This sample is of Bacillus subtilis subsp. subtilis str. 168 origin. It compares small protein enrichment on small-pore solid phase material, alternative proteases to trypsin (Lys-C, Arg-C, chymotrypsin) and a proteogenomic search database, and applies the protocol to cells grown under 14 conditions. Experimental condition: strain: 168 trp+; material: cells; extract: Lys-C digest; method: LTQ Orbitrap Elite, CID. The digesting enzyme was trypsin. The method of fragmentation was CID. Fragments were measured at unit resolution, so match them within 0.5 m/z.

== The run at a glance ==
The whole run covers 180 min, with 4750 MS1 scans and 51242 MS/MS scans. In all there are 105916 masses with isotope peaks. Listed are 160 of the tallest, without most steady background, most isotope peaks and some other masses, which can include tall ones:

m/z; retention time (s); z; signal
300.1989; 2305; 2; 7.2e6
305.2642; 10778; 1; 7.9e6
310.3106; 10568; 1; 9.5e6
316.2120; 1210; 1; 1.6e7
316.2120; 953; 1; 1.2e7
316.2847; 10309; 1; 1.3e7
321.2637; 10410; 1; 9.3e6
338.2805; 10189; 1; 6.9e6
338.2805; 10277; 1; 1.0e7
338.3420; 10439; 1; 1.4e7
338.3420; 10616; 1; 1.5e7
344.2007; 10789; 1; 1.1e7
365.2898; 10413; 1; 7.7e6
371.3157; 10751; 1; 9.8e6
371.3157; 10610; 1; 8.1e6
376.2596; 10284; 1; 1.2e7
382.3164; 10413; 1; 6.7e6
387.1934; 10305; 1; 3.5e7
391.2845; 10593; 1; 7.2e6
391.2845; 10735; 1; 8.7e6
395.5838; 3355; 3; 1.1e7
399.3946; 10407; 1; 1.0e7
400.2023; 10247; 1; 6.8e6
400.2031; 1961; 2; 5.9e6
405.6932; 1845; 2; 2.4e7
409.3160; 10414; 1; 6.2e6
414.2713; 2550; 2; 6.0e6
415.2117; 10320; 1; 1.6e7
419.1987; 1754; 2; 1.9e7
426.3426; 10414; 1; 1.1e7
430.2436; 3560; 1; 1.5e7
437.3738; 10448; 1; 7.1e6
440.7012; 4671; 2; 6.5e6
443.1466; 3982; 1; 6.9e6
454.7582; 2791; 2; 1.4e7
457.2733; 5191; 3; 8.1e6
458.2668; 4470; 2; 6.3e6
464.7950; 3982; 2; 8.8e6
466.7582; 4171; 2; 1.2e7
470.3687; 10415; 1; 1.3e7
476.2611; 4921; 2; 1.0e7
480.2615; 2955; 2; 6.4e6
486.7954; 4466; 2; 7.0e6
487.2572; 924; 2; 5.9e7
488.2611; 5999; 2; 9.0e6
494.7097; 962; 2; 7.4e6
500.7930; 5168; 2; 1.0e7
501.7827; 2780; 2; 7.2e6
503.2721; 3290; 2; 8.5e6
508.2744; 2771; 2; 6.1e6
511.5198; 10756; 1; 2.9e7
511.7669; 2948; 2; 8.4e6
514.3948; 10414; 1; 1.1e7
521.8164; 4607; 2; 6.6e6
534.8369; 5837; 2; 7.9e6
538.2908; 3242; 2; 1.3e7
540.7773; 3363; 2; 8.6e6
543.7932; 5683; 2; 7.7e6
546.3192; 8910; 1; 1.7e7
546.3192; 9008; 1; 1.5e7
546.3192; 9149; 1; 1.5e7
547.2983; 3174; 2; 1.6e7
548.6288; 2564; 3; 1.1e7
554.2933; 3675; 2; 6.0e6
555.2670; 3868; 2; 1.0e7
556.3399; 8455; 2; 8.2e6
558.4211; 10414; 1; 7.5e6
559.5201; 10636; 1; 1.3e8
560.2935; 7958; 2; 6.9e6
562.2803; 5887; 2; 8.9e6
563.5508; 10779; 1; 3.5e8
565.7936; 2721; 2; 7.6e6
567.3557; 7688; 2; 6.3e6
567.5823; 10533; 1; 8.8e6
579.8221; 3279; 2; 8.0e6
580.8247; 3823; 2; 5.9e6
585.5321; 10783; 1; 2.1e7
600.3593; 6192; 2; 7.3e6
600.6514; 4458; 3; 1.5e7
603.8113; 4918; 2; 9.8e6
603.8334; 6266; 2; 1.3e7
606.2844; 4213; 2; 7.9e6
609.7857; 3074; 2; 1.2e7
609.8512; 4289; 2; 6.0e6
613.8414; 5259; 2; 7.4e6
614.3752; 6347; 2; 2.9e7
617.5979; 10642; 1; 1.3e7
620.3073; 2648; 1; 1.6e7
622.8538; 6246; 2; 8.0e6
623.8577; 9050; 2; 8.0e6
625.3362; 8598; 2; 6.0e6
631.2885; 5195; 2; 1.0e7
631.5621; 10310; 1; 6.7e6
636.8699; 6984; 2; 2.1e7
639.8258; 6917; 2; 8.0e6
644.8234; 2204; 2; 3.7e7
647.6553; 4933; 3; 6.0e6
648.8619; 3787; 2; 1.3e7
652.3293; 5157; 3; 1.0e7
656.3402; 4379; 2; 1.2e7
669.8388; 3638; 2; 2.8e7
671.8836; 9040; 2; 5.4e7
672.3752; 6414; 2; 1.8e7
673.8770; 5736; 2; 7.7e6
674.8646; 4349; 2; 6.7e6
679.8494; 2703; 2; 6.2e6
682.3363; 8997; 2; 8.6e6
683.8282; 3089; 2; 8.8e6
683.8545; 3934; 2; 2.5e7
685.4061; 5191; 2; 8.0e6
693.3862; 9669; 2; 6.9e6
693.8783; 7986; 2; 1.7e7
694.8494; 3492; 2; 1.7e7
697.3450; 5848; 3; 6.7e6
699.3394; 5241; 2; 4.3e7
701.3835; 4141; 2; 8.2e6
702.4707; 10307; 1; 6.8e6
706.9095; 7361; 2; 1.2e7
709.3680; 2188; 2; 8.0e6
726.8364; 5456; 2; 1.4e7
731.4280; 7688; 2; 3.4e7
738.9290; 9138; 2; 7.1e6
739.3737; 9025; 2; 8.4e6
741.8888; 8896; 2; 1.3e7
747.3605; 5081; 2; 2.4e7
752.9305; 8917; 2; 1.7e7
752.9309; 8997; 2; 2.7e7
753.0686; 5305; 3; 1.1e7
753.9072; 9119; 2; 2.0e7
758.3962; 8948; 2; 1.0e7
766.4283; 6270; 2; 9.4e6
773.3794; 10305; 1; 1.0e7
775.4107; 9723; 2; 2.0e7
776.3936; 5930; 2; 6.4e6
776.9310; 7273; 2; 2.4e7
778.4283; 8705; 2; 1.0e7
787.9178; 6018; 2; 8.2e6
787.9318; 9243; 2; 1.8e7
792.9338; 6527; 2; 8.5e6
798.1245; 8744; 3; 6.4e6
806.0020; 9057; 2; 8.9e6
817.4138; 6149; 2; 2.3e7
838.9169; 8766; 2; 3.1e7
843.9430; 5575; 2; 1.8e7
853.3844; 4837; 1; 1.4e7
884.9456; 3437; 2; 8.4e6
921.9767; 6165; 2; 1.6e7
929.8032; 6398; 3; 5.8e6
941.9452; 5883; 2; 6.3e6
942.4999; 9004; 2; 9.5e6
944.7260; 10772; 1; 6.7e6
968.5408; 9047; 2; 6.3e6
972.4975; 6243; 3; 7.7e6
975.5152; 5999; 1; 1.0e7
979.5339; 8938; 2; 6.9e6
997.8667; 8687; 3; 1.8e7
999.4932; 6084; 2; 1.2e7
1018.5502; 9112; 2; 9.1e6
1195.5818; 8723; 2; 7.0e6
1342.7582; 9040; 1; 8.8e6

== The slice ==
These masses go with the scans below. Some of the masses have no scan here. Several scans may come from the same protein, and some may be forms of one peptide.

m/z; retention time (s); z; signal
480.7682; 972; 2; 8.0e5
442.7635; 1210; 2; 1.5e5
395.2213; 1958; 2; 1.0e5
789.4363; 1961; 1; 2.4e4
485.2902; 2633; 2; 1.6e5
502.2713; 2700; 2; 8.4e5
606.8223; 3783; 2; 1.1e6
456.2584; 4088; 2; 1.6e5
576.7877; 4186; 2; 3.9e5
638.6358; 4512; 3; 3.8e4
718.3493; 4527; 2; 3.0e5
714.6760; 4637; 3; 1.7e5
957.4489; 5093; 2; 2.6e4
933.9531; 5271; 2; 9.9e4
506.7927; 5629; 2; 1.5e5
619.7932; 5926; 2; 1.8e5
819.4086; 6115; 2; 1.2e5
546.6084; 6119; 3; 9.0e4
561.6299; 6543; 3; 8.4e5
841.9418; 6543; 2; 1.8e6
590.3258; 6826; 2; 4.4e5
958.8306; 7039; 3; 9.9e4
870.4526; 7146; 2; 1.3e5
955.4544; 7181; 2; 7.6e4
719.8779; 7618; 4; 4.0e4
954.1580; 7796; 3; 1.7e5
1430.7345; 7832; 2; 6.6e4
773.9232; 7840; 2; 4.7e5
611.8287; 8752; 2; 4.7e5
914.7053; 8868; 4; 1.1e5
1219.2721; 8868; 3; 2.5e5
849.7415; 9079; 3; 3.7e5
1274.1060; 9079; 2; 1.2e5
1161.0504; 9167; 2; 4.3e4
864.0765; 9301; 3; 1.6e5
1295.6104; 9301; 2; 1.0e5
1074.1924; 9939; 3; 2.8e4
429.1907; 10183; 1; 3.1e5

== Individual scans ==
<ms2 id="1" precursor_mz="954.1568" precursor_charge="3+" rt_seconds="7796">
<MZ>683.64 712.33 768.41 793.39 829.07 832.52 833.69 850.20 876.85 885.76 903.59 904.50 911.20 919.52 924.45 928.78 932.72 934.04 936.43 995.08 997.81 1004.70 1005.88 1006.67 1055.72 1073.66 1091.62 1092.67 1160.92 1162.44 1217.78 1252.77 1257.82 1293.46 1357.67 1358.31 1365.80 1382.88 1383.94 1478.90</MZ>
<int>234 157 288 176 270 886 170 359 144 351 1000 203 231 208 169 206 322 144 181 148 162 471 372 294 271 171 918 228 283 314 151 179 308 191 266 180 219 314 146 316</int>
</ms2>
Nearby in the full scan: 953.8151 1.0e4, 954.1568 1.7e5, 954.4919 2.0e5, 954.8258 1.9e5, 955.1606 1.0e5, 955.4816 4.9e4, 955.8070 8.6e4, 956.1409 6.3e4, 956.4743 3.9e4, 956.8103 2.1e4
Fragment ions: 903.59 y8, 1091.62 y10, 832.52 y7, 1004.70 y9, 1005.88 y9 M+1, 850.20 b15++ or y23+++, 885.76 b16++, 1478.90 b13, 1382.88 y13, 1257.82 b23++, 768.41 b14++ or y21-H2O+++, 1160.92 y21++, 1357.67 b25++, 683.64 b12++ or y13-NH3++, 1092.67 y10 M+1, 1365.80 b12, 904.50 y8 M+1, 1293.46 b24++, 1252.77 b11, 1073.66 y10-H2O, 833.69 y7 M+1, 1217.78 y22++, 1383.94 y13 M+1, 934.04 y17++
Leading candidate: IISINPANK(carb)EEIIGYASTADQELAEK (75%); (carb)-IISINPANKEEIIGYASTADQELAEK (5%)
The site of the modification is ambiguous.
From: 1-pyrroline-5-carboxylate dehydrogenase (rocA, P39634), if the peptide is right

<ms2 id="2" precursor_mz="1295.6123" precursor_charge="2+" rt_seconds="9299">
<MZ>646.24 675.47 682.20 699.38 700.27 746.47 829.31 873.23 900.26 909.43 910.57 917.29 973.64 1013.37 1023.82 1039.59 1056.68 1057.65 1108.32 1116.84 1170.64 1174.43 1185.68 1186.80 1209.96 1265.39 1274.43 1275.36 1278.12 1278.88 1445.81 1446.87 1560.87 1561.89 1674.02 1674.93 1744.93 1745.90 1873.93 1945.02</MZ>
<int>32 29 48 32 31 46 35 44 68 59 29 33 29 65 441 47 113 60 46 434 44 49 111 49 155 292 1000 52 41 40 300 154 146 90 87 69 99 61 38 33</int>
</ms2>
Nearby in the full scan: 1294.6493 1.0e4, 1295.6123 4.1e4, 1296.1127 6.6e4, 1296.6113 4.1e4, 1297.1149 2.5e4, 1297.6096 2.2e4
Fragment ions: 1274.43 b12-H2O, 1023.82 y17++, 1116.84 y19++, 1445.81 y11, 1209.96 y21++, 1446.87 y11 M+1, 1560.87 y12, 1056.68 y8, 1185.68 y9, 1744.93 y14, 1561.89 y12 M+1, 1674.02 y13, 1674.93 y13 M+1, 1745.90 y14 M+1, 1057.65 y8 M+1, 909.43 y7, 1275.36 b12-H2O M+1, 1186.80 y9 M+1, 1039.59 y8-NH3, 746.47 y6, 873.23 y14++, 1873.93 y15, 829.31 b8-NH3, 917.29 b9, 1945.02 y16, 646.24 b6, 699.38 b7-H2O, 675.47 y5, 910.57 y7 M+1
Leading candidate: (carb)-EADADTAEAIDFLEFYARQMLK (85%)
From: 1-pyrroline-5-carboxylate dehydrogenase (rocA, P39634)

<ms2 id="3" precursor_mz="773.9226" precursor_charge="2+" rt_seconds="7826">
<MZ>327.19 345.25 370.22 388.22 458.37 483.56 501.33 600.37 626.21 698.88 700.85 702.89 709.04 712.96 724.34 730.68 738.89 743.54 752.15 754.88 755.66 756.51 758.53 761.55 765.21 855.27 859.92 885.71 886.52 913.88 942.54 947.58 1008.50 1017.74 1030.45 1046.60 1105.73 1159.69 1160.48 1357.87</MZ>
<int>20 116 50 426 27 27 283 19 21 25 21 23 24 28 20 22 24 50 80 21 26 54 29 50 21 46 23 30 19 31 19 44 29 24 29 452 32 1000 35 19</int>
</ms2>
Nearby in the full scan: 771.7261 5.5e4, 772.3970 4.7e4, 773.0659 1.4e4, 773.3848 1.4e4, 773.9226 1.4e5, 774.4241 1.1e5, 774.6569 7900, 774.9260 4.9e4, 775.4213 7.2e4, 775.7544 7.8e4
Fragment ions: -
Leading candidate: no confident match

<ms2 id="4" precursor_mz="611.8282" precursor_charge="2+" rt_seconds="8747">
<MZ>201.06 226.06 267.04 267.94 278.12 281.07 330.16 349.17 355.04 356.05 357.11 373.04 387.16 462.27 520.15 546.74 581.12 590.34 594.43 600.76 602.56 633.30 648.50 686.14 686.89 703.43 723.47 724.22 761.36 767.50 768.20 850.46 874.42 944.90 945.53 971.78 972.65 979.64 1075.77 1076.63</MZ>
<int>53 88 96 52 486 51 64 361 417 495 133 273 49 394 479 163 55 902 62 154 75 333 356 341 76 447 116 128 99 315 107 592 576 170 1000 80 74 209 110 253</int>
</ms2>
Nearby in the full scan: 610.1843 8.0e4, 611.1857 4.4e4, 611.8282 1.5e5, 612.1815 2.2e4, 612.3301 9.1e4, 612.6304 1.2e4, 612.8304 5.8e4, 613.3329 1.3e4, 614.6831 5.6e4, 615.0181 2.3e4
Fragment ions: 945.53 b8, 590.34 y5, 850.46 y7, 874.42 b7, 278.12 y2, 520.15 b4, 703.43 y6, 462.27 y4, 349.17 y3, 633.30 b5, 373.04 b3, 1076.63 b9, 979.64 y8, 546.74 y9++, 761.36 b6, 226.06 b2-H2O
Leading candidate: (carb)-SLEFLQIAMK (90%)
From: ComG operon repressor (comZ, O32437)

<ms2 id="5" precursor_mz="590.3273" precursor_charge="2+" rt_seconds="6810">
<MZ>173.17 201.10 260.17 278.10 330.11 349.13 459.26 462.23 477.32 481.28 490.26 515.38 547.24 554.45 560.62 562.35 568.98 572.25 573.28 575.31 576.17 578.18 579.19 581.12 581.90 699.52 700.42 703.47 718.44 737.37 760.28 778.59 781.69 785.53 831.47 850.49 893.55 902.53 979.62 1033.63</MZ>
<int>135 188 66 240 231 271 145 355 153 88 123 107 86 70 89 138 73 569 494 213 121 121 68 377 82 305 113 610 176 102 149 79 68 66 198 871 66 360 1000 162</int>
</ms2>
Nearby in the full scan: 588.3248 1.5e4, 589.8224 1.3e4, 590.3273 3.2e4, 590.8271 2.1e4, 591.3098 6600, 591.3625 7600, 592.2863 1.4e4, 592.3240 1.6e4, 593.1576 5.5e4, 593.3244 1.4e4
Against scan 4, this peptide measures about 43.00 Da lighter. Shared peaks include that scan's y2, y3, y4, y6, y7, y8 and y9++. Moved by the same mass: that scan's b3 to 330.11, b4 to 477.32, b6 to 718.44, b7 to 831.47, b8 to 902.53.
Fragment ions: 979.62 y8, 850.49 y7, 703.47 y6, 572.25 b5-H2O, 581.12 precursor-H2O++, 902.53 b8, 462.23 y4, 349.13 y3, 278.10 y2, 330.11 b3, 831.47 b7, 201.10 b2, 718.44 b6, 1033.63 b9, 477.32 b4, 459.26 b4-H2O, 562.35 a5, 173.17 a2, 490.26 y8++, 481.28 y8-H2O++, 547.24 y9++, 260.17 y2-H2O
Leading candidate: SLEFLQIAMK (99%)
From: ComG operon repressor (comZ, O32437)

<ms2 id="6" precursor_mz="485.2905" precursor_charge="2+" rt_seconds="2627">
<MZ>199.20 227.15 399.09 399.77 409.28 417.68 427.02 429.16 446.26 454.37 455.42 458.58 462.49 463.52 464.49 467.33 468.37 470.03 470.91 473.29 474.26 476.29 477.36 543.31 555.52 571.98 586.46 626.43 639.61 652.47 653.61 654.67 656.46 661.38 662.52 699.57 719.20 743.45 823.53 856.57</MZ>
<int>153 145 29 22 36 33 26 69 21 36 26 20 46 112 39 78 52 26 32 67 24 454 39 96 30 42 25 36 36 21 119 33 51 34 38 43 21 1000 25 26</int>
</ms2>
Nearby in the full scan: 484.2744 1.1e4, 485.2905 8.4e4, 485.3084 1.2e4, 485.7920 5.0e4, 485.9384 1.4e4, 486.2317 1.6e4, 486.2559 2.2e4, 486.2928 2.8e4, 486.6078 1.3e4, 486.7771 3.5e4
Fragment ions: 743.45 y7, 476.29 precursor-H2O++, 199.20 a2, 227.15 b2, 543.31 y5, 656.46 y6, 409.28 b4-H2O, 856.57 y8, 823.53 b8
Leading candidate: IISINPANK (99%)
From: 1-pyrroline-5-carboxylate dehydrogenase (rocA, P39634)

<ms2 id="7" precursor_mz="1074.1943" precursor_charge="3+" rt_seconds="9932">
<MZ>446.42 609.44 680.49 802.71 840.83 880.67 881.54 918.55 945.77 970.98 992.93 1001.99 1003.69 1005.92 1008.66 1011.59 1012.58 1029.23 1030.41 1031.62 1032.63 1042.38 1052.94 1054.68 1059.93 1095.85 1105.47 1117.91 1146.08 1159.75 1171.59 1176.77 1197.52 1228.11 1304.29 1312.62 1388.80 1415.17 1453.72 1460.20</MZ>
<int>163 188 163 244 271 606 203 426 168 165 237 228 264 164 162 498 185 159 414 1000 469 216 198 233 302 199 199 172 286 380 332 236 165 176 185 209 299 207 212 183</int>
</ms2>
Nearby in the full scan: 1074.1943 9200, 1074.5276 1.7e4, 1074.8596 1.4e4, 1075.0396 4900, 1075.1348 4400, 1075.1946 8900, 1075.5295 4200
Fragment ions: 1031.62 b10 or y18++, 880.67 y8, 1011.59 y9, 918.55 b9, 1159.75 b11, 1003.69 a10, 1312.62 y12, 1095.85 y19++, 1105.47 b20++, 609.44 y5, 1012.58 y9 M+1, 1005.92 b18++, 446.42 y4, 680.49 y6
Leading candidate: SGIELSMEAIQPFMNLFTTVMAEAYELGK (90%)
From: ComG operon repressor (comZ, O32437)

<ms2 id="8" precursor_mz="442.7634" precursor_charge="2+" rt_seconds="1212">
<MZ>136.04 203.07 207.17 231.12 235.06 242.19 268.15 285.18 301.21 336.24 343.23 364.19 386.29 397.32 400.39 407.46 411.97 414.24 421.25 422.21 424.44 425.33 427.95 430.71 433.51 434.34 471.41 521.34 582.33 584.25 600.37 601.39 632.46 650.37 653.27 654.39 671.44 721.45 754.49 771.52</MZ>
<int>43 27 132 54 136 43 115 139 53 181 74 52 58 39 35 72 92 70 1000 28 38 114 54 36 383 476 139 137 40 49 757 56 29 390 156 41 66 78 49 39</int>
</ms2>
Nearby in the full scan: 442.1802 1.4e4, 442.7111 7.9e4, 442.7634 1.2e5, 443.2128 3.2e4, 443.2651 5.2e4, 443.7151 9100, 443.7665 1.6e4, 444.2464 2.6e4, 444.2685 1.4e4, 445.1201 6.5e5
Fragment ions: 600.37 y6, 433.51 precursor-H2O++, 285.18 b2, 471.41 y5 or b4, 268.15 b2-NH3, 721.45 b7-NH3, 343.23 y3, 601.39 y6 M+1, 754.49 y7-NH3, 582.33 y6-H2O, 771.52 y7
Leading candidate: LK(carb)EGAPVK (85%)
From: 1-pyrroline-5-carboxylate dehydrogenase (rocA, P39634)

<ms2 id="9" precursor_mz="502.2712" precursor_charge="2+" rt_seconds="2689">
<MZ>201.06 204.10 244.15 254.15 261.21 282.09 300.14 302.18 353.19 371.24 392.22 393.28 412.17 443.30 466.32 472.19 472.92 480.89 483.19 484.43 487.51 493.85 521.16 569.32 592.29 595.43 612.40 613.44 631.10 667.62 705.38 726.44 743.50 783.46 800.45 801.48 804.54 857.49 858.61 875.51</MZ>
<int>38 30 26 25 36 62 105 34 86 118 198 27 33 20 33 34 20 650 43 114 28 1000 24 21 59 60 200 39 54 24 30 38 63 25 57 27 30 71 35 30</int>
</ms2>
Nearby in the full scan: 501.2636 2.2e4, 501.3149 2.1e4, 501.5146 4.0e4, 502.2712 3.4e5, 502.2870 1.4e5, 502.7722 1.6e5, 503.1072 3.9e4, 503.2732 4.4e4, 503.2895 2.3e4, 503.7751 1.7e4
Fragment ions: 612.40 b5, 392.22 y4, 353.19 y7++, 857.49 b8, 743.50 b6, 595.43 b5-NH3, 592.29 y6, 800.45 b7, 613.44 b5 M+1, 726.44 b6-NH3, 261.21 y3, 858.61 b8 M+1, 412.17 b3, 466.32 b4-NH3, 204.10 y2, 804.54 y8, 705.38 y7, 393.28 y4 M+1, 801.48 b7 M+1, 244.15 y3-NH3, 783.46 b7-NH3
Leading candidate: (carb)-RVIAEMGGK (85%)
From: 1-pyrroline-5-carboxylate dehydrogenase (rocA, P39634) (or a close relative)

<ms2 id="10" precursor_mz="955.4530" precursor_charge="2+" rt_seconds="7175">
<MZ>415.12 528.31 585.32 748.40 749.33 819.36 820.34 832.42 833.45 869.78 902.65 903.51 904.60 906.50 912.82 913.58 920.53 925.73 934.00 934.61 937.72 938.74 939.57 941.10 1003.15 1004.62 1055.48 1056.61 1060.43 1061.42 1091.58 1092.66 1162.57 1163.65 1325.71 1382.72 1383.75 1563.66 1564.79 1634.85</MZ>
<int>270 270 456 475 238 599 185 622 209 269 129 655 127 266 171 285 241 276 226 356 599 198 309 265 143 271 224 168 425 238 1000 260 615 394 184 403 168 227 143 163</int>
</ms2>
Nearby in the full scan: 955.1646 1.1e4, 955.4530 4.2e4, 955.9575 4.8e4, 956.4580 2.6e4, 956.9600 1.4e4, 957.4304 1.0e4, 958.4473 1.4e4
Fragment ions: 1091.58 y10, 903.51 y8, 832.42 y7, 1162.57 y11, 819.36 b7, 748.40 b6, 585.32 b5, 1382.72 y13, 1163.65 y11 M+1, 1004.62 y9, 415.12 b3, 528.31 b4, 869.78 y16++, 906.50 b8, 1092.66 y10 M+1, 749.33 b6 M+1, 1563.66 b14, 833.45 y7 M+1, 820.34 b7 M+1, 1325.71 y12, 1383.75 y13 M+1, 1634.85 b15, 1564.79 b14 M+1, 904.60 y8 M+1
Leading candidate: (carb)-EEIIGYASTADQELAEK (90%)
From: 1-pyrroline-5-carboxylate dehydrogenase (rocA, P39634)

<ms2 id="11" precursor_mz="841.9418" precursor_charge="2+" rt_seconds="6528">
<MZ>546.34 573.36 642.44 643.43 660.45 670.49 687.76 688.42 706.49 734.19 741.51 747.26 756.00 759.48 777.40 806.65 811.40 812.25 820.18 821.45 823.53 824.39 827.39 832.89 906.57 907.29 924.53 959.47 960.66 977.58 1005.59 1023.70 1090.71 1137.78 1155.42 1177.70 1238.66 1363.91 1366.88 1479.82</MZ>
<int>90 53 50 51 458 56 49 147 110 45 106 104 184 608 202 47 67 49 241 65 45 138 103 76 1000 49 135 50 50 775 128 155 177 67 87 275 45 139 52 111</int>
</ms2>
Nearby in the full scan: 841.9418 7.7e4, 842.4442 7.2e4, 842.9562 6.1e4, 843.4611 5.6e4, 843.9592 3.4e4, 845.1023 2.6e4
Fragment ions: 906.57 y8, 977.58 y9, 759.48 y7, 660.45 y6, 1177.70 y11, 777.40 b8, 756.00 y14++, 1090.71 y10, 1023.70 b10, 688.42 b7-H2O, 1363.91 y13, 924.53 b9, 1005.59 b10-H2O, 1479.82 b14, 706.49 b7, 741.51 y7-H2O, 546.34 y5, 1137.78 b11, 1366.88 b13, 643.43 y6-NH3, 642.44 y6-H2O, 959.47 y9-H2O, 1238.66 b12
Leading candidate: TAFGESLAFVNTQLGK (99%)
From: 1-pyrroline-5-carboxylate dehydrogenase (rocA, P39634)

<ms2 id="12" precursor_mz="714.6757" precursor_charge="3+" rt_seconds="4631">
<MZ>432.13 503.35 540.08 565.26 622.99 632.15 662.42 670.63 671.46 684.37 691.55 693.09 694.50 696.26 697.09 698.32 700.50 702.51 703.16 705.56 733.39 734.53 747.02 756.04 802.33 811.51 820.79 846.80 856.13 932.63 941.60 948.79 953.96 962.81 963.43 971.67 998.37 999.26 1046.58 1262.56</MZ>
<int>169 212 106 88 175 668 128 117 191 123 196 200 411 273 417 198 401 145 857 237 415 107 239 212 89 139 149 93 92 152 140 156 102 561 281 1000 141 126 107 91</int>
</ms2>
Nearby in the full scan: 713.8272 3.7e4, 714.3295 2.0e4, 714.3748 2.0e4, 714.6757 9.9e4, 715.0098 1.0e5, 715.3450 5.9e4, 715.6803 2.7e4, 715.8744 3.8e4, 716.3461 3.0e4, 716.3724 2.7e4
Fragment ions: 971.67 y16++, 632.15 y5, 733.39 y6, 696.26 b12-H2O++, 747.02 b13-H2O++, 705.56 b12++, 756.04 b13++, 503.35 y4, 432.13 y3, 932.63 b16-H2O++, 820.79 b14++, 998.37 b17++, 941.60 b16++, 811.51 b14-H2O++, 670.63 y11++, 1046.58 b9, 734.53 y6 M+1, 846.80 b15-H2O++, 856.13 b15++, 1262.56 b11, 802.33 b7, 565.26 b10-H2O++
Leading candidate: TVTYAHEPFTDFTEAK(carb)NK (90%)
From: 1-pyrroline-5-carboxylate dehydrogenase (rocA, P39634)

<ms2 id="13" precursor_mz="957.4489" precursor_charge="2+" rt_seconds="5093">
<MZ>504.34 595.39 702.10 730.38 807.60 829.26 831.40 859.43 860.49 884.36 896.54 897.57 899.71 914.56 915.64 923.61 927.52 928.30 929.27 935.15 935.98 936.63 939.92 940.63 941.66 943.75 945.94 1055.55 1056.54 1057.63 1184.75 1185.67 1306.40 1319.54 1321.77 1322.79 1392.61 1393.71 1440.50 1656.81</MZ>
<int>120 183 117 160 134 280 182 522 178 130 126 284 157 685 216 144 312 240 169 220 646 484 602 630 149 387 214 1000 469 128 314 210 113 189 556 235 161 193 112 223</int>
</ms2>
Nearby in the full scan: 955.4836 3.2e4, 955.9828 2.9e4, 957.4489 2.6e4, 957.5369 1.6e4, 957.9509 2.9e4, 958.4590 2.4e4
Fragment ions: 1055.55 y9, 1321.77 y11, 859.43 b7, 1056.54 y9 M+1, 1184.75 y10, 829.26 y14++, 1322.79 y11 M+1, 1656.81 y14, 1185.67 y10 M+1, 1319.54 b11, 595.39 y5, 831.40 a7, 860.49 b7 M+1, 1392.61 y12, 730.38 b6, 504.34 b4-H2O
Leading candidate: (cam)-TVTYAHEPFTDFTEAK (35%)
From: 1-pyrroline-5-carboxylate dehydrogenase (rocA, P39634), if the peptide is right

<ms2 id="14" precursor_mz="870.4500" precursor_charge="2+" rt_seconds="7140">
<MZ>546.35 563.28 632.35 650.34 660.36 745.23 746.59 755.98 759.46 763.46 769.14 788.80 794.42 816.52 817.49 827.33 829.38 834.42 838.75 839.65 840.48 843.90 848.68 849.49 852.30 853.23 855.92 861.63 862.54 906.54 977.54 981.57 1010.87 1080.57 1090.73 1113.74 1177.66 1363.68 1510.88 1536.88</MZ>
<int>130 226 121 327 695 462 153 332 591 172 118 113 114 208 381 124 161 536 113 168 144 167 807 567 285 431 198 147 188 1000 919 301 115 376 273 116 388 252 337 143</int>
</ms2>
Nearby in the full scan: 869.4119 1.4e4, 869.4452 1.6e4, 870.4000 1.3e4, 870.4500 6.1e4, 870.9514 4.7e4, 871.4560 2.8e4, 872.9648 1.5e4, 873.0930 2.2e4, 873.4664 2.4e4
Compared with scan 11, this peptide measures about 57.02 Da heavier. The peaks in common include scan 11's y6, y7, y8, y9, y10, y11, y13 and y14++. Moved by the same mass: that scan's b7 to 763.46, b8 to 834.42, b9 to 981.57, b10 to 1080.57, b14 to 1536.88.
Fragment ions: 906.54 y8, 977.54 y9, 660.36 y6, 759.46 y7, 834.42 b8, 1177.66 y11, 1080.57 b10, 1510.88 y14, 755.98 y14++, 650.34 b6, 981.57 b9, 1090.73 y10, 1363.68 y13, 563.28 b5, 816.52 b8-H2O, 763.46 b7, 861.63 precursor-H2O++, 1536.88 b14, 546.35 y5, 632.35 b6-H2O
Leading candidate: (cam)-TAFGESLAFVNTQLGK (70%)
From: 1-pyrroline-5-carboxylate dehydrogenase (rocA, P39634), if the peptide is right

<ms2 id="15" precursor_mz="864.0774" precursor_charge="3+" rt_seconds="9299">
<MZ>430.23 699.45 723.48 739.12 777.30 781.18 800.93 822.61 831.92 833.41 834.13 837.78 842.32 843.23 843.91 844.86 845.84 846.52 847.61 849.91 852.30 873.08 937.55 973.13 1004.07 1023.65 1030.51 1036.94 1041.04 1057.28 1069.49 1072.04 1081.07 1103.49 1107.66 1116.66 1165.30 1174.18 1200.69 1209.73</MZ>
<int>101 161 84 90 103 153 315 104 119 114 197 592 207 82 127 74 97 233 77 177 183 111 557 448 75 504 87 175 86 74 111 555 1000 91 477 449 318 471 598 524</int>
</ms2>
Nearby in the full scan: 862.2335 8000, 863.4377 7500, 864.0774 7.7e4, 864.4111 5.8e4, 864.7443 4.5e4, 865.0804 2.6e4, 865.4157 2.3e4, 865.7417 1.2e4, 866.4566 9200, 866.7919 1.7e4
Same neutral mass as scan 2, in a different charge state and at about the same time. The peaks in common include scan 2's y14++, y17++, y19++ and y21++.
Fragment ions: 1081.07 y18++, 837.78 y13++, 937.55 y15++, 1209.73 y21++, 1023.65 y17++, 1174.18 y20++, 1116.66 y19++, 973.13 y16++, 846.52 b8, 1036.94 b18++, 781.18 y12++, 873.08 y14++, 430.23 b4, 1030.51 b10, 723.48 y11++, 847.61 b8 M+1
Leading candidate: (carb)-EADADTAEAIDFLEFYARQMLK (85%)
From: 1-pyrroline-5-carboxylate dehydrogenase (rocA, P39634)

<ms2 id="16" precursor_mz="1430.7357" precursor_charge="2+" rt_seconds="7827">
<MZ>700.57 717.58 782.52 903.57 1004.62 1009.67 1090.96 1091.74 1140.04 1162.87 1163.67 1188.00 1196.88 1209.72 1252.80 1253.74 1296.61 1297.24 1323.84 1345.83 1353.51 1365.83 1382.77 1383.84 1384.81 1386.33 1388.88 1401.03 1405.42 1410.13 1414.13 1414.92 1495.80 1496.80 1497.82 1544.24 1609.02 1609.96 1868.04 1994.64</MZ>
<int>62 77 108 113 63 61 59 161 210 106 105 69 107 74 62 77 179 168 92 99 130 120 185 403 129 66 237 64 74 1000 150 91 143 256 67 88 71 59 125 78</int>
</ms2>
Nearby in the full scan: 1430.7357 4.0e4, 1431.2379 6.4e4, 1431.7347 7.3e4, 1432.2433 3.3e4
Fragment ions: 1382.77 y13, 1296.61 y24++, 1091.74 y10, 1495.80 y14, 1365.83 b12, 903.57 y8, 1162.87 y11, 717.58 y6, 1609.02 y15, 1004.62 y9, 1252.80 b11, 700.57 y6-NH3, 1609.96 y15 M+1, 1090.96 y20++
Leading candidate: (carb)-IISINPANKEEIIGYASTADQELAEK (35%)
From: 1-pyrroline-5-carboxylate dehydrogenase (rocA, P39634), if the peptide is right

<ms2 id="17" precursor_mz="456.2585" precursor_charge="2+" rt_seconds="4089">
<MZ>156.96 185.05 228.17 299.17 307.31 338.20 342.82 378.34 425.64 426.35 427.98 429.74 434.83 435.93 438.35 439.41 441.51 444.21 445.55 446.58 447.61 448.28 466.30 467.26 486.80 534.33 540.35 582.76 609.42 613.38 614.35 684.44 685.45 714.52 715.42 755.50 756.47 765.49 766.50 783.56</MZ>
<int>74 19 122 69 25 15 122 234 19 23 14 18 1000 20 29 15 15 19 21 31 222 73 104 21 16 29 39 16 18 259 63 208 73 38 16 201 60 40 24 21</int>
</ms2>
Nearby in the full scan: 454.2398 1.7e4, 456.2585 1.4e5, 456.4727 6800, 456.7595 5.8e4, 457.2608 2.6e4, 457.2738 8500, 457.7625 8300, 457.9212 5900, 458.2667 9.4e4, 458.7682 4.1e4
Fragment ions: 613.38 y4, 378.34 y6++, 447.61 precursor-H2O++, 684.44 y5, 755.50 y6, 342.82 y5++, 228.17 b2, 466.30 y3, 448.28 y3-H2O, 685.45 y5 M+1, 299.17 b3, 614.35 y4 M+1, 756.47 y6 M+1, 765.49 b6, 307.31 y4++, 766.50 b6 M+1, 467.26 y3 M+1
Leading candidate: (carb)-IAAFYRK (85%)
From: Swarming motility protein SwrD (swrD, C0H412)

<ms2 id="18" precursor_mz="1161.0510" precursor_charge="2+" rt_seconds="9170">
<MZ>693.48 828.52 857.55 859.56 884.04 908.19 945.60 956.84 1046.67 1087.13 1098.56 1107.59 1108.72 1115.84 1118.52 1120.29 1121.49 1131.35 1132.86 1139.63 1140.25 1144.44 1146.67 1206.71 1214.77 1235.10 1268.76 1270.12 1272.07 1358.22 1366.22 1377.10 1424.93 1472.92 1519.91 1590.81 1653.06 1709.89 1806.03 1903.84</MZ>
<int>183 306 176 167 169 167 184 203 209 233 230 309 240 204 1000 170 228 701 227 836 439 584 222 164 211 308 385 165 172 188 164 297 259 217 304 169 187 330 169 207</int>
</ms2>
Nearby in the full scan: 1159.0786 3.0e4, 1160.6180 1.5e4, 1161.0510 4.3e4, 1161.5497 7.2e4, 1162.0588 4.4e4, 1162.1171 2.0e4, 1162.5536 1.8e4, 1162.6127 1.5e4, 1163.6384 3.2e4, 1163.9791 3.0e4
Fragment ions: 1107.59 y10, 828.52 b8, 1108.72 y10 M+1, 1214.77 b12, 1046.67 y20++, 1115.84 b11, 857.55 y8, 1206.71 y11
Leading candidate: (carb)-DADLDLAASSIVYSAFGYSGQK (40%)
From: 1-pyrroline-5-carboxylate dehydrogenase (rocA, P39634), if the peptide is right

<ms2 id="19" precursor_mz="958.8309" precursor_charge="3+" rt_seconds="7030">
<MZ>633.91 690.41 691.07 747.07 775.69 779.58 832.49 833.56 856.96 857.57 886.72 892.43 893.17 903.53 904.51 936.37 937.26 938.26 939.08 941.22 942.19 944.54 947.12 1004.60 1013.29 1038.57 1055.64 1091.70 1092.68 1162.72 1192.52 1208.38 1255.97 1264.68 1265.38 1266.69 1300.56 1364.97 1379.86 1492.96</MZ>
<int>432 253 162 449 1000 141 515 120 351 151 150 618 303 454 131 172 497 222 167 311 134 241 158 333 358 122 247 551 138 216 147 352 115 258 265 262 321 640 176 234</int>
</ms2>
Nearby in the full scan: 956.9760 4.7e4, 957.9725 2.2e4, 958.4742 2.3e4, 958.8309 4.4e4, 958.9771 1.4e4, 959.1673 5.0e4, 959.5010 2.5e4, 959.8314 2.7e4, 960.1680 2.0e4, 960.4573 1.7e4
Fragment ions: 775.69 b14++, 1364.97 b25++, 892.43 b16++, 1091.70 y10, 832.49 y7, 903.53 y8, 747.07 b13++, 633.91 b11++, 1013.29 b19-H2O++, 1208.38 b22++, 856.96 b15++, 1004.60 y9, 1300.56 b24++, 1266.69 b11, 1264.68 b23++, 690.41 b12++, 1492.96 b13, 1162.72 y11, 1379.86 b12, 936.37 b17++, 1092.68 y10 M+1, 904.51 y8 M+1, 833.56 y7 M+1, 1255.97 b23-H2O++
Leading candidate: (cam)-IISINPANKEEIIGYASTADQELAEK (20%); IISINPANKE(cam)EIIGYASTADQELAEK (5%); IISINPANKEE(cam)IIGYASTADQELAEK (5%)
The site of the modification is ambiguous.
From: 1-pyrroline-5-carboxylate dehydrogenase (rocA, P39634), if the peptide is right

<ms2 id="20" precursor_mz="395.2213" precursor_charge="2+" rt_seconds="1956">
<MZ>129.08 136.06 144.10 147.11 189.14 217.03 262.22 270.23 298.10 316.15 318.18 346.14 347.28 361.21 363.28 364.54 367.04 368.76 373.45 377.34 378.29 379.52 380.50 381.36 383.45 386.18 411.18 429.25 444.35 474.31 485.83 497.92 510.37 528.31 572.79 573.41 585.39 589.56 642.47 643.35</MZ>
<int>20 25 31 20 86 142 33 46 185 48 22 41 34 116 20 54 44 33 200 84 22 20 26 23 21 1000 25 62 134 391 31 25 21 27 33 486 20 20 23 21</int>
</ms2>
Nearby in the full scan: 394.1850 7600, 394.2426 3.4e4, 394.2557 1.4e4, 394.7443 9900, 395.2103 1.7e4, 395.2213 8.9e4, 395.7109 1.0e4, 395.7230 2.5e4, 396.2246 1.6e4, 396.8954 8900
Fragment ions: 386.18 precursor-H2O++, 573.41 y5, 474.31 y4, 298.10 b3-H2O, 217.03 b2, 361.21 y3, 189.14 a2, 429.25 b4, 316.15 b3, 262.22 y2, 528.31 b5, 411.18 b4-H2O, 510.37 b5-H2O, 643.35 b6, 147.11 y1, 129.08 y1-H2O
Leading candidate: DTVLVDK (99%)
From: 1-pyrroline-5-carboxylate dehydrogenase (rocA, P39634)

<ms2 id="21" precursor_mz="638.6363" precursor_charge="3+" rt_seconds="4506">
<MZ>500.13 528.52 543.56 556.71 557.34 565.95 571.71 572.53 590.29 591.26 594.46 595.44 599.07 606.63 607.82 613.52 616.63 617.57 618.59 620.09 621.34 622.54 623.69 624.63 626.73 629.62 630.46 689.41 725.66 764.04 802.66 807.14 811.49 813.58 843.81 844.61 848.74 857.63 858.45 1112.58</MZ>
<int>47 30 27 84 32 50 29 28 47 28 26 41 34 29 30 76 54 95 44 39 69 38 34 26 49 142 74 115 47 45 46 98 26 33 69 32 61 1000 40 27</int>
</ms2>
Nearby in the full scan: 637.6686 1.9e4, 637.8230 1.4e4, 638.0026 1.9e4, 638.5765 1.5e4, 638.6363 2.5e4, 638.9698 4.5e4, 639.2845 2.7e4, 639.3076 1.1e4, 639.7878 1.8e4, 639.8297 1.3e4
Fragment ions: 857.63 y14++, 807.14 y13++, 556.71 y9++, 621.34 y10++, 595.44 y5, 1112.58 y9
Leading candidate: TVTYAHEPFTD(cam)FTEAK (40%); TVTYAHE(cam)PFTDFTEAK (10%); TVTYAHEPFTDFTE(cam)AK (10%); TVTYAH(cam)EPFTDFTEAK (5%)
The site of the modification is ambiguous.
From: 1-pyrroline-5-carboxylate dehydrogenase (rocA, P39634), if the peptide is right

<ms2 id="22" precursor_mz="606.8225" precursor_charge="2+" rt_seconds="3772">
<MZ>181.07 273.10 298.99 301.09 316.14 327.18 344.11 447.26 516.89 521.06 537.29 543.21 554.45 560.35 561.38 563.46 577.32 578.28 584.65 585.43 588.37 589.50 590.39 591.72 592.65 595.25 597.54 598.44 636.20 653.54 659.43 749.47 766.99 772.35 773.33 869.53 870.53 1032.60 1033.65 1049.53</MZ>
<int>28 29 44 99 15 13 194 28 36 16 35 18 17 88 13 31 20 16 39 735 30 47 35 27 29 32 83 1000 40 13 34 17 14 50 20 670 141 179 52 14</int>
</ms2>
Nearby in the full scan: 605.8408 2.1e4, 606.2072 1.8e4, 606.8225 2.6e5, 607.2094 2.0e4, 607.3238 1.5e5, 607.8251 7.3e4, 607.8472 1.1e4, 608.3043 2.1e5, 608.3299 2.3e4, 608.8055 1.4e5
Fragment ions: 869.53 y8, 344.11 b2, 1032.60 y9, 870.53 y8 M+1, 560.35 y5, 597.54 precursor-H2O++, 1033.65 y9 M+1, 772.35 y7, 516.89 y9++, 537.29 b4-NH3, 659.43 y6, 181.07 b1, 447.26 y4, 773.33 y7 M+1, 1049.53 b9-NH3, 561.38 y5 M+1
Leading candidate: (carb)-HYPLVINGEK (85%)
From: 1-pyrroline-5-carboxylate dehydrogenase (rocA, P39634)

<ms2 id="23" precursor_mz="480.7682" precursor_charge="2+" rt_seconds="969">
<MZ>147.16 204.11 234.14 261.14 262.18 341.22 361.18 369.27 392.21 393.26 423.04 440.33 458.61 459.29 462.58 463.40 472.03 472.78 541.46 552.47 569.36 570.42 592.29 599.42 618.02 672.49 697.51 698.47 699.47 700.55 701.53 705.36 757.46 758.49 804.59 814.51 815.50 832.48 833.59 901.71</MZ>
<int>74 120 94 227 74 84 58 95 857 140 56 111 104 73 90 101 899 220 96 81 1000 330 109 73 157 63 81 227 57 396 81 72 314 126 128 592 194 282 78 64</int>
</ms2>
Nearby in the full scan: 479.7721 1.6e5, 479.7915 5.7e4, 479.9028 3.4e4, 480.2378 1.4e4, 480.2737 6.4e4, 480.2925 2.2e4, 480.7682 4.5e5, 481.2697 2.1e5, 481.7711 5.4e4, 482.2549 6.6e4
Against scan 9, this peptide measures about 43.01 Da lighter. Shared peaks include scan 9's y2, y3, y4, y6, y7 and y8. Moved by the same mass: that scan's b3 to 369.27, b5 to 569.36, b6 to 700.55, b7 to 757.46, b8 to 814.51.
Fragment ions: 569.36 b5, 472.03 precursor-H2O++, 392.21 y4, 814.51 b8, 700.55 b6, 570.42 b5 M+1, 757.46 b7, 261.14 y3, 815.50 b8 M+1, 393.26 y4 M+1, 804.59 y8, 758.49 b7 M+1, 204.11 y2, 440.33 b4, 592.29 y6, 369.27 b3, 341.22 a3, 701.53 b6 M+1, 147.16 y1, 705.36 y7, 672.49 a6
Leading candidate: RVIAEMGGK (99%)
From: 1-pyrroline-5-carboxylate dehydrogenase (rocA, P39634) (or a close relative)

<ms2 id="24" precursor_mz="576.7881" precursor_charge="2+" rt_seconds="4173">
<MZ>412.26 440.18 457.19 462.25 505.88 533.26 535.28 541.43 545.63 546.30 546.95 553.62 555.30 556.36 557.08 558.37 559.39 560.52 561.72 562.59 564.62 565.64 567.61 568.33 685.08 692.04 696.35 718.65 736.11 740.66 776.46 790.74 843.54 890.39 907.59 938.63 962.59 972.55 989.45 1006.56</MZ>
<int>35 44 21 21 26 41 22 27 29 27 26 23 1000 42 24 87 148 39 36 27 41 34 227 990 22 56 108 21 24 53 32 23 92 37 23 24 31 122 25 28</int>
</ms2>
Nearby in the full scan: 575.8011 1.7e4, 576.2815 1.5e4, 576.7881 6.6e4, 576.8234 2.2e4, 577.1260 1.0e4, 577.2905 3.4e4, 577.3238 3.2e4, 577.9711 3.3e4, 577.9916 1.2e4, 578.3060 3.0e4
Fragment ions: 567.61 precursor-H2O++, 972.55 y8, 696.35 y6, 843.54 y7, 776.46 b6-H2O, 1006.56 b8, 907.59 b7, 457.19 b3
Leading candidate: (carb)-HEFSSYLVK (75%)
From: 1-pyrroline-5-carboxylate dehydrogenase (rocA, P39634), if the peptide is right

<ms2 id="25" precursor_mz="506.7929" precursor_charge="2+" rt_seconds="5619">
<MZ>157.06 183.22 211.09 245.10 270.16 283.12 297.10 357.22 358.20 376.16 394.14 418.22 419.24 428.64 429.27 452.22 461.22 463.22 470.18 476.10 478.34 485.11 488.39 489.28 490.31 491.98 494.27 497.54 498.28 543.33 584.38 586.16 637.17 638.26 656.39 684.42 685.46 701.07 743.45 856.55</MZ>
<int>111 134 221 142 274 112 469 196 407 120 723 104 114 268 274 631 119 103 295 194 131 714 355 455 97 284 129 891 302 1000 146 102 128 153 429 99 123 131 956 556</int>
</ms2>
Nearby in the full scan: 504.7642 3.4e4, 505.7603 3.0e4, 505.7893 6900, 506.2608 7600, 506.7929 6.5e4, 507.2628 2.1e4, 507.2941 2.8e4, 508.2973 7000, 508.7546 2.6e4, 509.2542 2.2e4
Compared with scan 6, this peptide measures about 43.00 Da heavier. Shared peaks include that scan's y5, y6, y7 and y8. Shifted by that mass: that scan's b2 to 270.16.
Fragment ions: 543.33 y5, 743.45 y7, 497.54 precursor-H2O++, 856.55 y8, 656.39 y6, 470.18 b4, 429.27 y4, 270.16 b2, 357.22 b3, 584.38 b5, 157.06 b1
Leading candidate: (carb)-IISINPANK (90%)
From: 1-pyrroline-5-carboxylate dehydrogenase (rocA, P39634)

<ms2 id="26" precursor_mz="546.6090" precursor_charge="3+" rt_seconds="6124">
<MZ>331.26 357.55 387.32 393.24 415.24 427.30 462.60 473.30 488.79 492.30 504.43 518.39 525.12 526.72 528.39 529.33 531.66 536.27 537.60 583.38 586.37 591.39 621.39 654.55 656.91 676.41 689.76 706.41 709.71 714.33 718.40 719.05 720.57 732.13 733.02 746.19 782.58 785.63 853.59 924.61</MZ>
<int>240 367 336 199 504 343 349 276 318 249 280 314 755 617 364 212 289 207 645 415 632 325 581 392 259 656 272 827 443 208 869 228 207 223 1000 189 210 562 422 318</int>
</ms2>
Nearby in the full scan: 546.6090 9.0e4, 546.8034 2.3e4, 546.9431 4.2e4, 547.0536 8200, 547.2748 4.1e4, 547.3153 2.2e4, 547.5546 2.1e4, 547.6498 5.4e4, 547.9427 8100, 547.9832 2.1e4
Fragment ions: 718.40 y12++, 706.41 y5, 586.37 b6, 526.72 y8++, 853.59 y6, 583.38 y9++, 654.55 y11++, 591.39 y4, 924.61 y7, 504.43 y3, 473.30 b5, 331.26 b3, 714.33 b7, 393.24 b8++
Leading candidate: AMQAALQAFDSWK(carb)K (90%)
From: 1-pyrroline-5-carboxylate dehydrogenase (rocA, P39634)

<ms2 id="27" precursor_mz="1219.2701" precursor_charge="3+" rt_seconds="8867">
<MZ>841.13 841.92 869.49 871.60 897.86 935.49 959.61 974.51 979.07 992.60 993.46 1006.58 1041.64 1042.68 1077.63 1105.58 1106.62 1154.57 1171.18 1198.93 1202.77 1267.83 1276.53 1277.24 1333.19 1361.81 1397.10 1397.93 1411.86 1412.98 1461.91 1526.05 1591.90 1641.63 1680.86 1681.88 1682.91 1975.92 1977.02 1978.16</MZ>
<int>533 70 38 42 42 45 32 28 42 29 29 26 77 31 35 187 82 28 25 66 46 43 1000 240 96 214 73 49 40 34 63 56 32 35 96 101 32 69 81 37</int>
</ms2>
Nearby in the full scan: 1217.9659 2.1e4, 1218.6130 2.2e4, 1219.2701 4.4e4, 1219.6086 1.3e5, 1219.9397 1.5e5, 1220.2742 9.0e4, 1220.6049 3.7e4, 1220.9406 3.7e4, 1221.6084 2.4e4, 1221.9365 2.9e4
Fragment ions: 1276.53 y24++, 841.13 y16++, 1105.58 b10, 1333.19 y25++, 1680.86 y16, 1106.62 b10 M+1, 1977.02 b18 M+1, 1041.64 y9, 1975.92 b18, 1526.05 y29++, 1202.77 b11, 935.49 b8, 979.07 y18++, 1411.86 y13, 869.49 y7, 1077.63 a10, 1412.98 y13 M+1, 1042.68 y9 M+1, 992.60 b9, 1154.57 y10
Leading candidate: FVEVMEEAGLPNGVLNYIPGDGAEIGDFLVEHPK (90%)
From: 1-pyrroline-5-carboxylate dehydrogenase (rocA, P39634)

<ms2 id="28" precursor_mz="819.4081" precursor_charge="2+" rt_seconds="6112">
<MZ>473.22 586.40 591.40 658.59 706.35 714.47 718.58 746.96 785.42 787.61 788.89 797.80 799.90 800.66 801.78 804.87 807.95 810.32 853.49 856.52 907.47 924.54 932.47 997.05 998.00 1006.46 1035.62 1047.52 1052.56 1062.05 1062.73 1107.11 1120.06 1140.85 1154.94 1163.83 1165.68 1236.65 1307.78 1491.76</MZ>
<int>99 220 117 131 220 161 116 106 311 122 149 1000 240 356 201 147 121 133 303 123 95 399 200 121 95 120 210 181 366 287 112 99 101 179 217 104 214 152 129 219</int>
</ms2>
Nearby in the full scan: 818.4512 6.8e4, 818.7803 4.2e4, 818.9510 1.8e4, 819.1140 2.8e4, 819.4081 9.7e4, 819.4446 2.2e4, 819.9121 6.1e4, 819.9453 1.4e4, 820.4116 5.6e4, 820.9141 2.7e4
Same neutral mass as scan 26, at another charge and at about the same time. Shared peaks include scan 26's b5, b6, b7, y4, y5, y6, y7 and y12++.
Fragment ions: 924.54 y7, 1052.56 y8, 785.42 b8, 853.49 y6, 706.35 y5, 586.40 b6, 1491.76 b13, 1165.68 y9, 1035.62 y8-NH3, 932.47 b9, 1047.52 b10, 714.47 b7, 1236.65 y10, 810.32 precursor-H2O++, 1307.78 y11, 591.40 y4, 718.58 y12++, 473.22 b5, 907.47 y7-NH3
Leading candidate: AMQAALQAFDSWK(carb)K (90%)
From: 1-pyrroline-5-carboxylate dehydrogenase (rocA, P39634)

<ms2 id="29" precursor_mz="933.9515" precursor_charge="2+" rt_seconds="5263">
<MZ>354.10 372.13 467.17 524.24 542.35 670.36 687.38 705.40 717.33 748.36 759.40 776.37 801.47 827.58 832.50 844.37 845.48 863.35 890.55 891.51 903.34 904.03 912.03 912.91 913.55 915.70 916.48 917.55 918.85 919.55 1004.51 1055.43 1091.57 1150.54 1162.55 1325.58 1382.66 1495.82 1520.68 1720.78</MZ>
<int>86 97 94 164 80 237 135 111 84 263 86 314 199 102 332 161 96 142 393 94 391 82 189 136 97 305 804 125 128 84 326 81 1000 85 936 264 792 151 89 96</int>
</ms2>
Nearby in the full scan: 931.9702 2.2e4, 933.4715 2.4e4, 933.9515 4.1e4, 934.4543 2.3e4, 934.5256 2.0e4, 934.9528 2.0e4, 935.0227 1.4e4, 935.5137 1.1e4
Relative to scan 10, the neutral mass is about 43.00 Da lighter. Recurring here: that scan's y7, y8, y9, y10, y11, y12 and y13. Shifted by that mass: scan 10's b3 to 372.13, b5 to 542.35, b6 to 705.40, b7 to 776.37, b8 to 863.35.
Fragment ions: 1091.57 y10, 1162.55 y11, 1382.66 y13, 903.34 y8, 832.50 y7, 1004.51 y9, 776.37 b7, 1325.58 y12, 748.36 a7 or y14++, 524.24 b5-H2O, 1495.82 y14, 863.35 b8, 687.38 b6-H2O, 705.40 b6, 372.13 b3, 1720.78 b16, 467.17 b4-H2O, 1520.68 b14, 759.40 b7-NH3, 354.10 b3-H2O, 1150.54 b11, 717.33 y6, 542.35 b5
Leading candidate: EEIIGYASTADQELAEK (99%)
From: 1-pyrroline-5-carboxylate dehydrogenase (rocA, P39634)

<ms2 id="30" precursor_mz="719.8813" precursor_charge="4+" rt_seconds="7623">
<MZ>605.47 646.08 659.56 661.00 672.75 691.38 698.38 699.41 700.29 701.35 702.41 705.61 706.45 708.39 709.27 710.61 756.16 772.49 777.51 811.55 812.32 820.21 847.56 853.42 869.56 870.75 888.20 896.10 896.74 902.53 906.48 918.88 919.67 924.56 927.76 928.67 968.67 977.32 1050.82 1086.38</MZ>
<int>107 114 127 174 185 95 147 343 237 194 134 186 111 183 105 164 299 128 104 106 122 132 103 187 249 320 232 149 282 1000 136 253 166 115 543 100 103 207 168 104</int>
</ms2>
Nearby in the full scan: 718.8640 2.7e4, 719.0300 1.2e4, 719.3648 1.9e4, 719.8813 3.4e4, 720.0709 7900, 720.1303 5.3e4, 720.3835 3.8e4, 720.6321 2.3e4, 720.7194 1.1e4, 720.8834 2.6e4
Compared with scan 22, the neutral mass is about 1663.87 Da heavier. Recurring here: that scan's y6, y7 and y8.
Fragment ions: 902.53 y24+++, 927.76 y16++, 699.41 y12++, 870.75 y15++, 756.16 y13++, 869.56 y8, 977.32 y17++, 1050.82 y18++, 906.48 b9-H2O, 820.21 y14++, 772.49 y7, 659.56 y6, 924.56 b9, 1086.38 y19++, 777.51 b8
Leading candidate: TAFGESLAFVNTQLGK(carb)HYPLVINGEK (80%)
From: 1-pyrroline-5-carboxylate dehydrogenase (rocA, P39634), if the peptide is right

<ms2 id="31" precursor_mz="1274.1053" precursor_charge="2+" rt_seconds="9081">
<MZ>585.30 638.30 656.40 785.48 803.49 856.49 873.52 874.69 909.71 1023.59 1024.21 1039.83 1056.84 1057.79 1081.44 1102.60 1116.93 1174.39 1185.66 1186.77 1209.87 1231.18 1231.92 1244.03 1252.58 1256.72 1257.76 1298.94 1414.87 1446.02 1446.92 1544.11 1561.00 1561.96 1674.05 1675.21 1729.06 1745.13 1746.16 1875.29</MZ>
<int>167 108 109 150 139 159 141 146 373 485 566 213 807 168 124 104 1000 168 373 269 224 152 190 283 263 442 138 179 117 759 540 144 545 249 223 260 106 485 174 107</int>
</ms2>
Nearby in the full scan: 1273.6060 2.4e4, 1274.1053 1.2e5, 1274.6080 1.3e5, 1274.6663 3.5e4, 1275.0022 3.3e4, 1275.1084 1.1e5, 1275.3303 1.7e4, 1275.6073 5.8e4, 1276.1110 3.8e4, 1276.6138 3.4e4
Relative to scan 2, this peptide measures about 43.01 Da lighter. Recurring here: that scan's y9, y11, y12, y13, y14, y17++, y19++ and y21++. Moved by the same mass: that scan's b9 to 874.69.
Fragment ions: 1116.93 y19++, 1056.84 y8, 1446.02 y11, 1561.00 y12, 1446.92 y11 M+1, 1745.13 y14, 1023.59 y17++, 909.71 y7, 1185.66 y9, 1186.77 y9 M+1, 1675.21 y13 M+1, 1561.96 y12 M+1, 1209.87 y21++, 1674.05 y13, 1039.83 y8-NH3, 1298.94 y10, 1746.16 y14 M+1, 1174.39 y20++, 1057.79 y8 M+1, 585.30 b6-H2O, 856.49 b9-H2O, 785.48 b8-H2O, 874.69 b9, 803.49 b8, 1081.44 y18++, 656.40 b7-H2O, 1102.60 b11
Leading candidate: EADADTAEAIDFLEFYARQMLK (99%)
From: 1-pyrroline-5-carboxylate dehydrogenase (rocA, P39634)

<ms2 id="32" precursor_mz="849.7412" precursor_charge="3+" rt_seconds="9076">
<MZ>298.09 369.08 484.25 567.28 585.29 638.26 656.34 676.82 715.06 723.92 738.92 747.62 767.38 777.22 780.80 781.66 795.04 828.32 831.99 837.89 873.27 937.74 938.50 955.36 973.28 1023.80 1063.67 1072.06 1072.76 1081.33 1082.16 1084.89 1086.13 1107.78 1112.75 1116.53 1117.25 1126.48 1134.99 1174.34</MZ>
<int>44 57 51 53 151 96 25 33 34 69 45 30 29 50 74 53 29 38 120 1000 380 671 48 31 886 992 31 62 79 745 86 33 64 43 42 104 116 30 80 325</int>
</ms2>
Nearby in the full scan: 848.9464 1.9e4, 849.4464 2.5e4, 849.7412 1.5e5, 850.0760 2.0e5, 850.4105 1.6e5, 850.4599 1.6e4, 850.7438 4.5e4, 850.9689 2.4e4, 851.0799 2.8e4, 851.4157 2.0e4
Same neutral mass as scan 31, at another charge and at about the same time. Shared peaks include that scan's y17++, y18++, y19++ and y20++.
Fragment ions: 837.89 y13++, 1023.80 y17++, 973.28 y16++, 1081.33 y18++, 937.74 y15++, 873.27 y14++, 1174.34 y20++, 585.29 b6-H2O, 1116.53 y19++, 780.80 y12++, 1072.06 y18-H2O++, 369.08 b4-H2O, 484.25 b5-H2O, 298.09 b3-H2O, 656.34 b7-H2O
Leading candidate: EADADTAEAIDFLEFYARQMLK (90%)
From: 1-pyrroline-5-carboxylate dehydrogenase (rocA, P39634)

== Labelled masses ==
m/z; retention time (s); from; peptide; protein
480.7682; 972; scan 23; RVIAEMGGK; rocA (or a close relative)
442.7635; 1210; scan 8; LK(carb)EGAPVK; rocA
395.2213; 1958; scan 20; DTVLVDK; rocA
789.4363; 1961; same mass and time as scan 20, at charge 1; DTVLVDK; rocA
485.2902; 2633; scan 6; IISINPANK; rocA
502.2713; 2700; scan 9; (carb)-RVIAEMGGK; rocA (or a close relative)
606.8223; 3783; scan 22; (carb)-HYPLVINGEK; rocA
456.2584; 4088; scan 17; (carb)-IAAFYRK; swrD
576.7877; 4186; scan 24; (carb)-HEFSSYLVK (uncertain); rocA, if the peptide is right
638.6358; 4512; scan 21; TVTYAHEPFTD(cam)FTEAK (only a guess); rocA, if the peptide is right
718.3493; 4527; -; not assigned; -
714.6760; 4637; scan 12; TVTYAHEPFTDFTEAK(carb)NK; rocA
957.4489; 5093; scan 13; (cam)-TVTYAHEPFTDFTEAK (only a guess); rocA, if the peptide is right
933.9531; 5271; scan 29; EEIIGYASTADQELAEK; rocA
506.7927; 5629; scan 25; (carb)-IISINPANK; rocA
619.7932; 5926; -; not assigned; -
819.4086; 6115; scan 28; AMQAALQAFDSWK(carb)K; rocA
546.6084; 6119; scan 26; AMQAALQAFDSWK(carb)K; rocA
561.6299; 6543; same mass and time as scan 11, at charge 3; TAFGESLAFVNTQLGK; rocA
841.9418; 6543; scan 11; TAFGESLAFVNTQLGK; rocA
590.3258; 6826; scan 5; SLEFLQIAMK; comZ
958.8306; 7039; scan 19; (cam)-IISINPANKEEIIGYASTADQELAEK (only a guess); rocA, if the peptide is right
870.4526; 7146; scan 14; (cam)-TAFGESLAFVNTQLGK (uncertain); rocA, if the peptide is right
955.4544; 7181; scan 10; (carb)-EEIIGYASTADQELAEK; rocA
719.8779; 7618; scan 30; TAFGESLAFVNTQLGK(carb)HYPLVINGEK (uncertain); rocA, if the peptide is right
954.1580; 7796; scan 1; IISINPANK(carb)EEIIGYASTADQELAEK (uncertain); rocA, if the peptide is right
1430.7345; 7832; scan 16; (carb)-IISINPANKEEIIGYASTADQELAEK (only a guess); rocA, if the peptide is right
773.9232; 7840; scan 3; not assigned; -
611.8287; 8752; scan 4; (carb)-SLEFLQIAMK; comZ
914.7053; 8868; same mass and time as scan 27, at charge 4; FVEVMEEAGLPNGVLNYIPGDGAEIGDFLVEHPK; rocA
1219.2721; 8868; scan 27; FVEVMEEAGLPNGVLNYIPGDGAEIGDFLVEHPK; rocA
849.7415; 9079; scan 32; EADADTAEAIDFLEFYARQMLK; rocA
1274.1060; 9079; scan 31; EADADTAEAIDFLEFYARQMLK; rocA
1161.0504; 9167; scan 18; (carb)-DADLDLAASSIVYSAFGYSGQK (only a guess); rocA, if the peptide is right
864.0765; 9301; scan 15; (carb)-EADADTAEAIDFLEFYARQMLK; rocA
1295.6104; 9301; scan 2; (carb)-EADADTAEAIDFLEFYARQMLK; rocA
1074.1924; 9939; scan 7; SGIELSMEAIQPFMNLFTTVMAEAYELGK; comZ
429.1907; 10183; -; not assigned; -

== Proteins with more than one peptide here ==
- Scans 2, 6, 8, 9, 10, 11, 12, 15, 20, 22, 23, 25, 26, 27, 28, 29, 31 and 32: 11 peptides of 1-pyrroline-5-carboxylate dehydrogenase (rocA, P39634). These scans cover residues 2-45, 52-91, 129-158, 217-250 and 282-297 of its 515 residues. 1 of the peptides could also come from a close relative. Scans 1, 13, 14, 16, 18, 19, 21, 24 and 30 may belong here too.
- Scans 4, 5 and 7: 2 peptides of ComG operon repressor (comZ, O32437). These scans cover residues 6-15 and 27-55 of its 63 residues.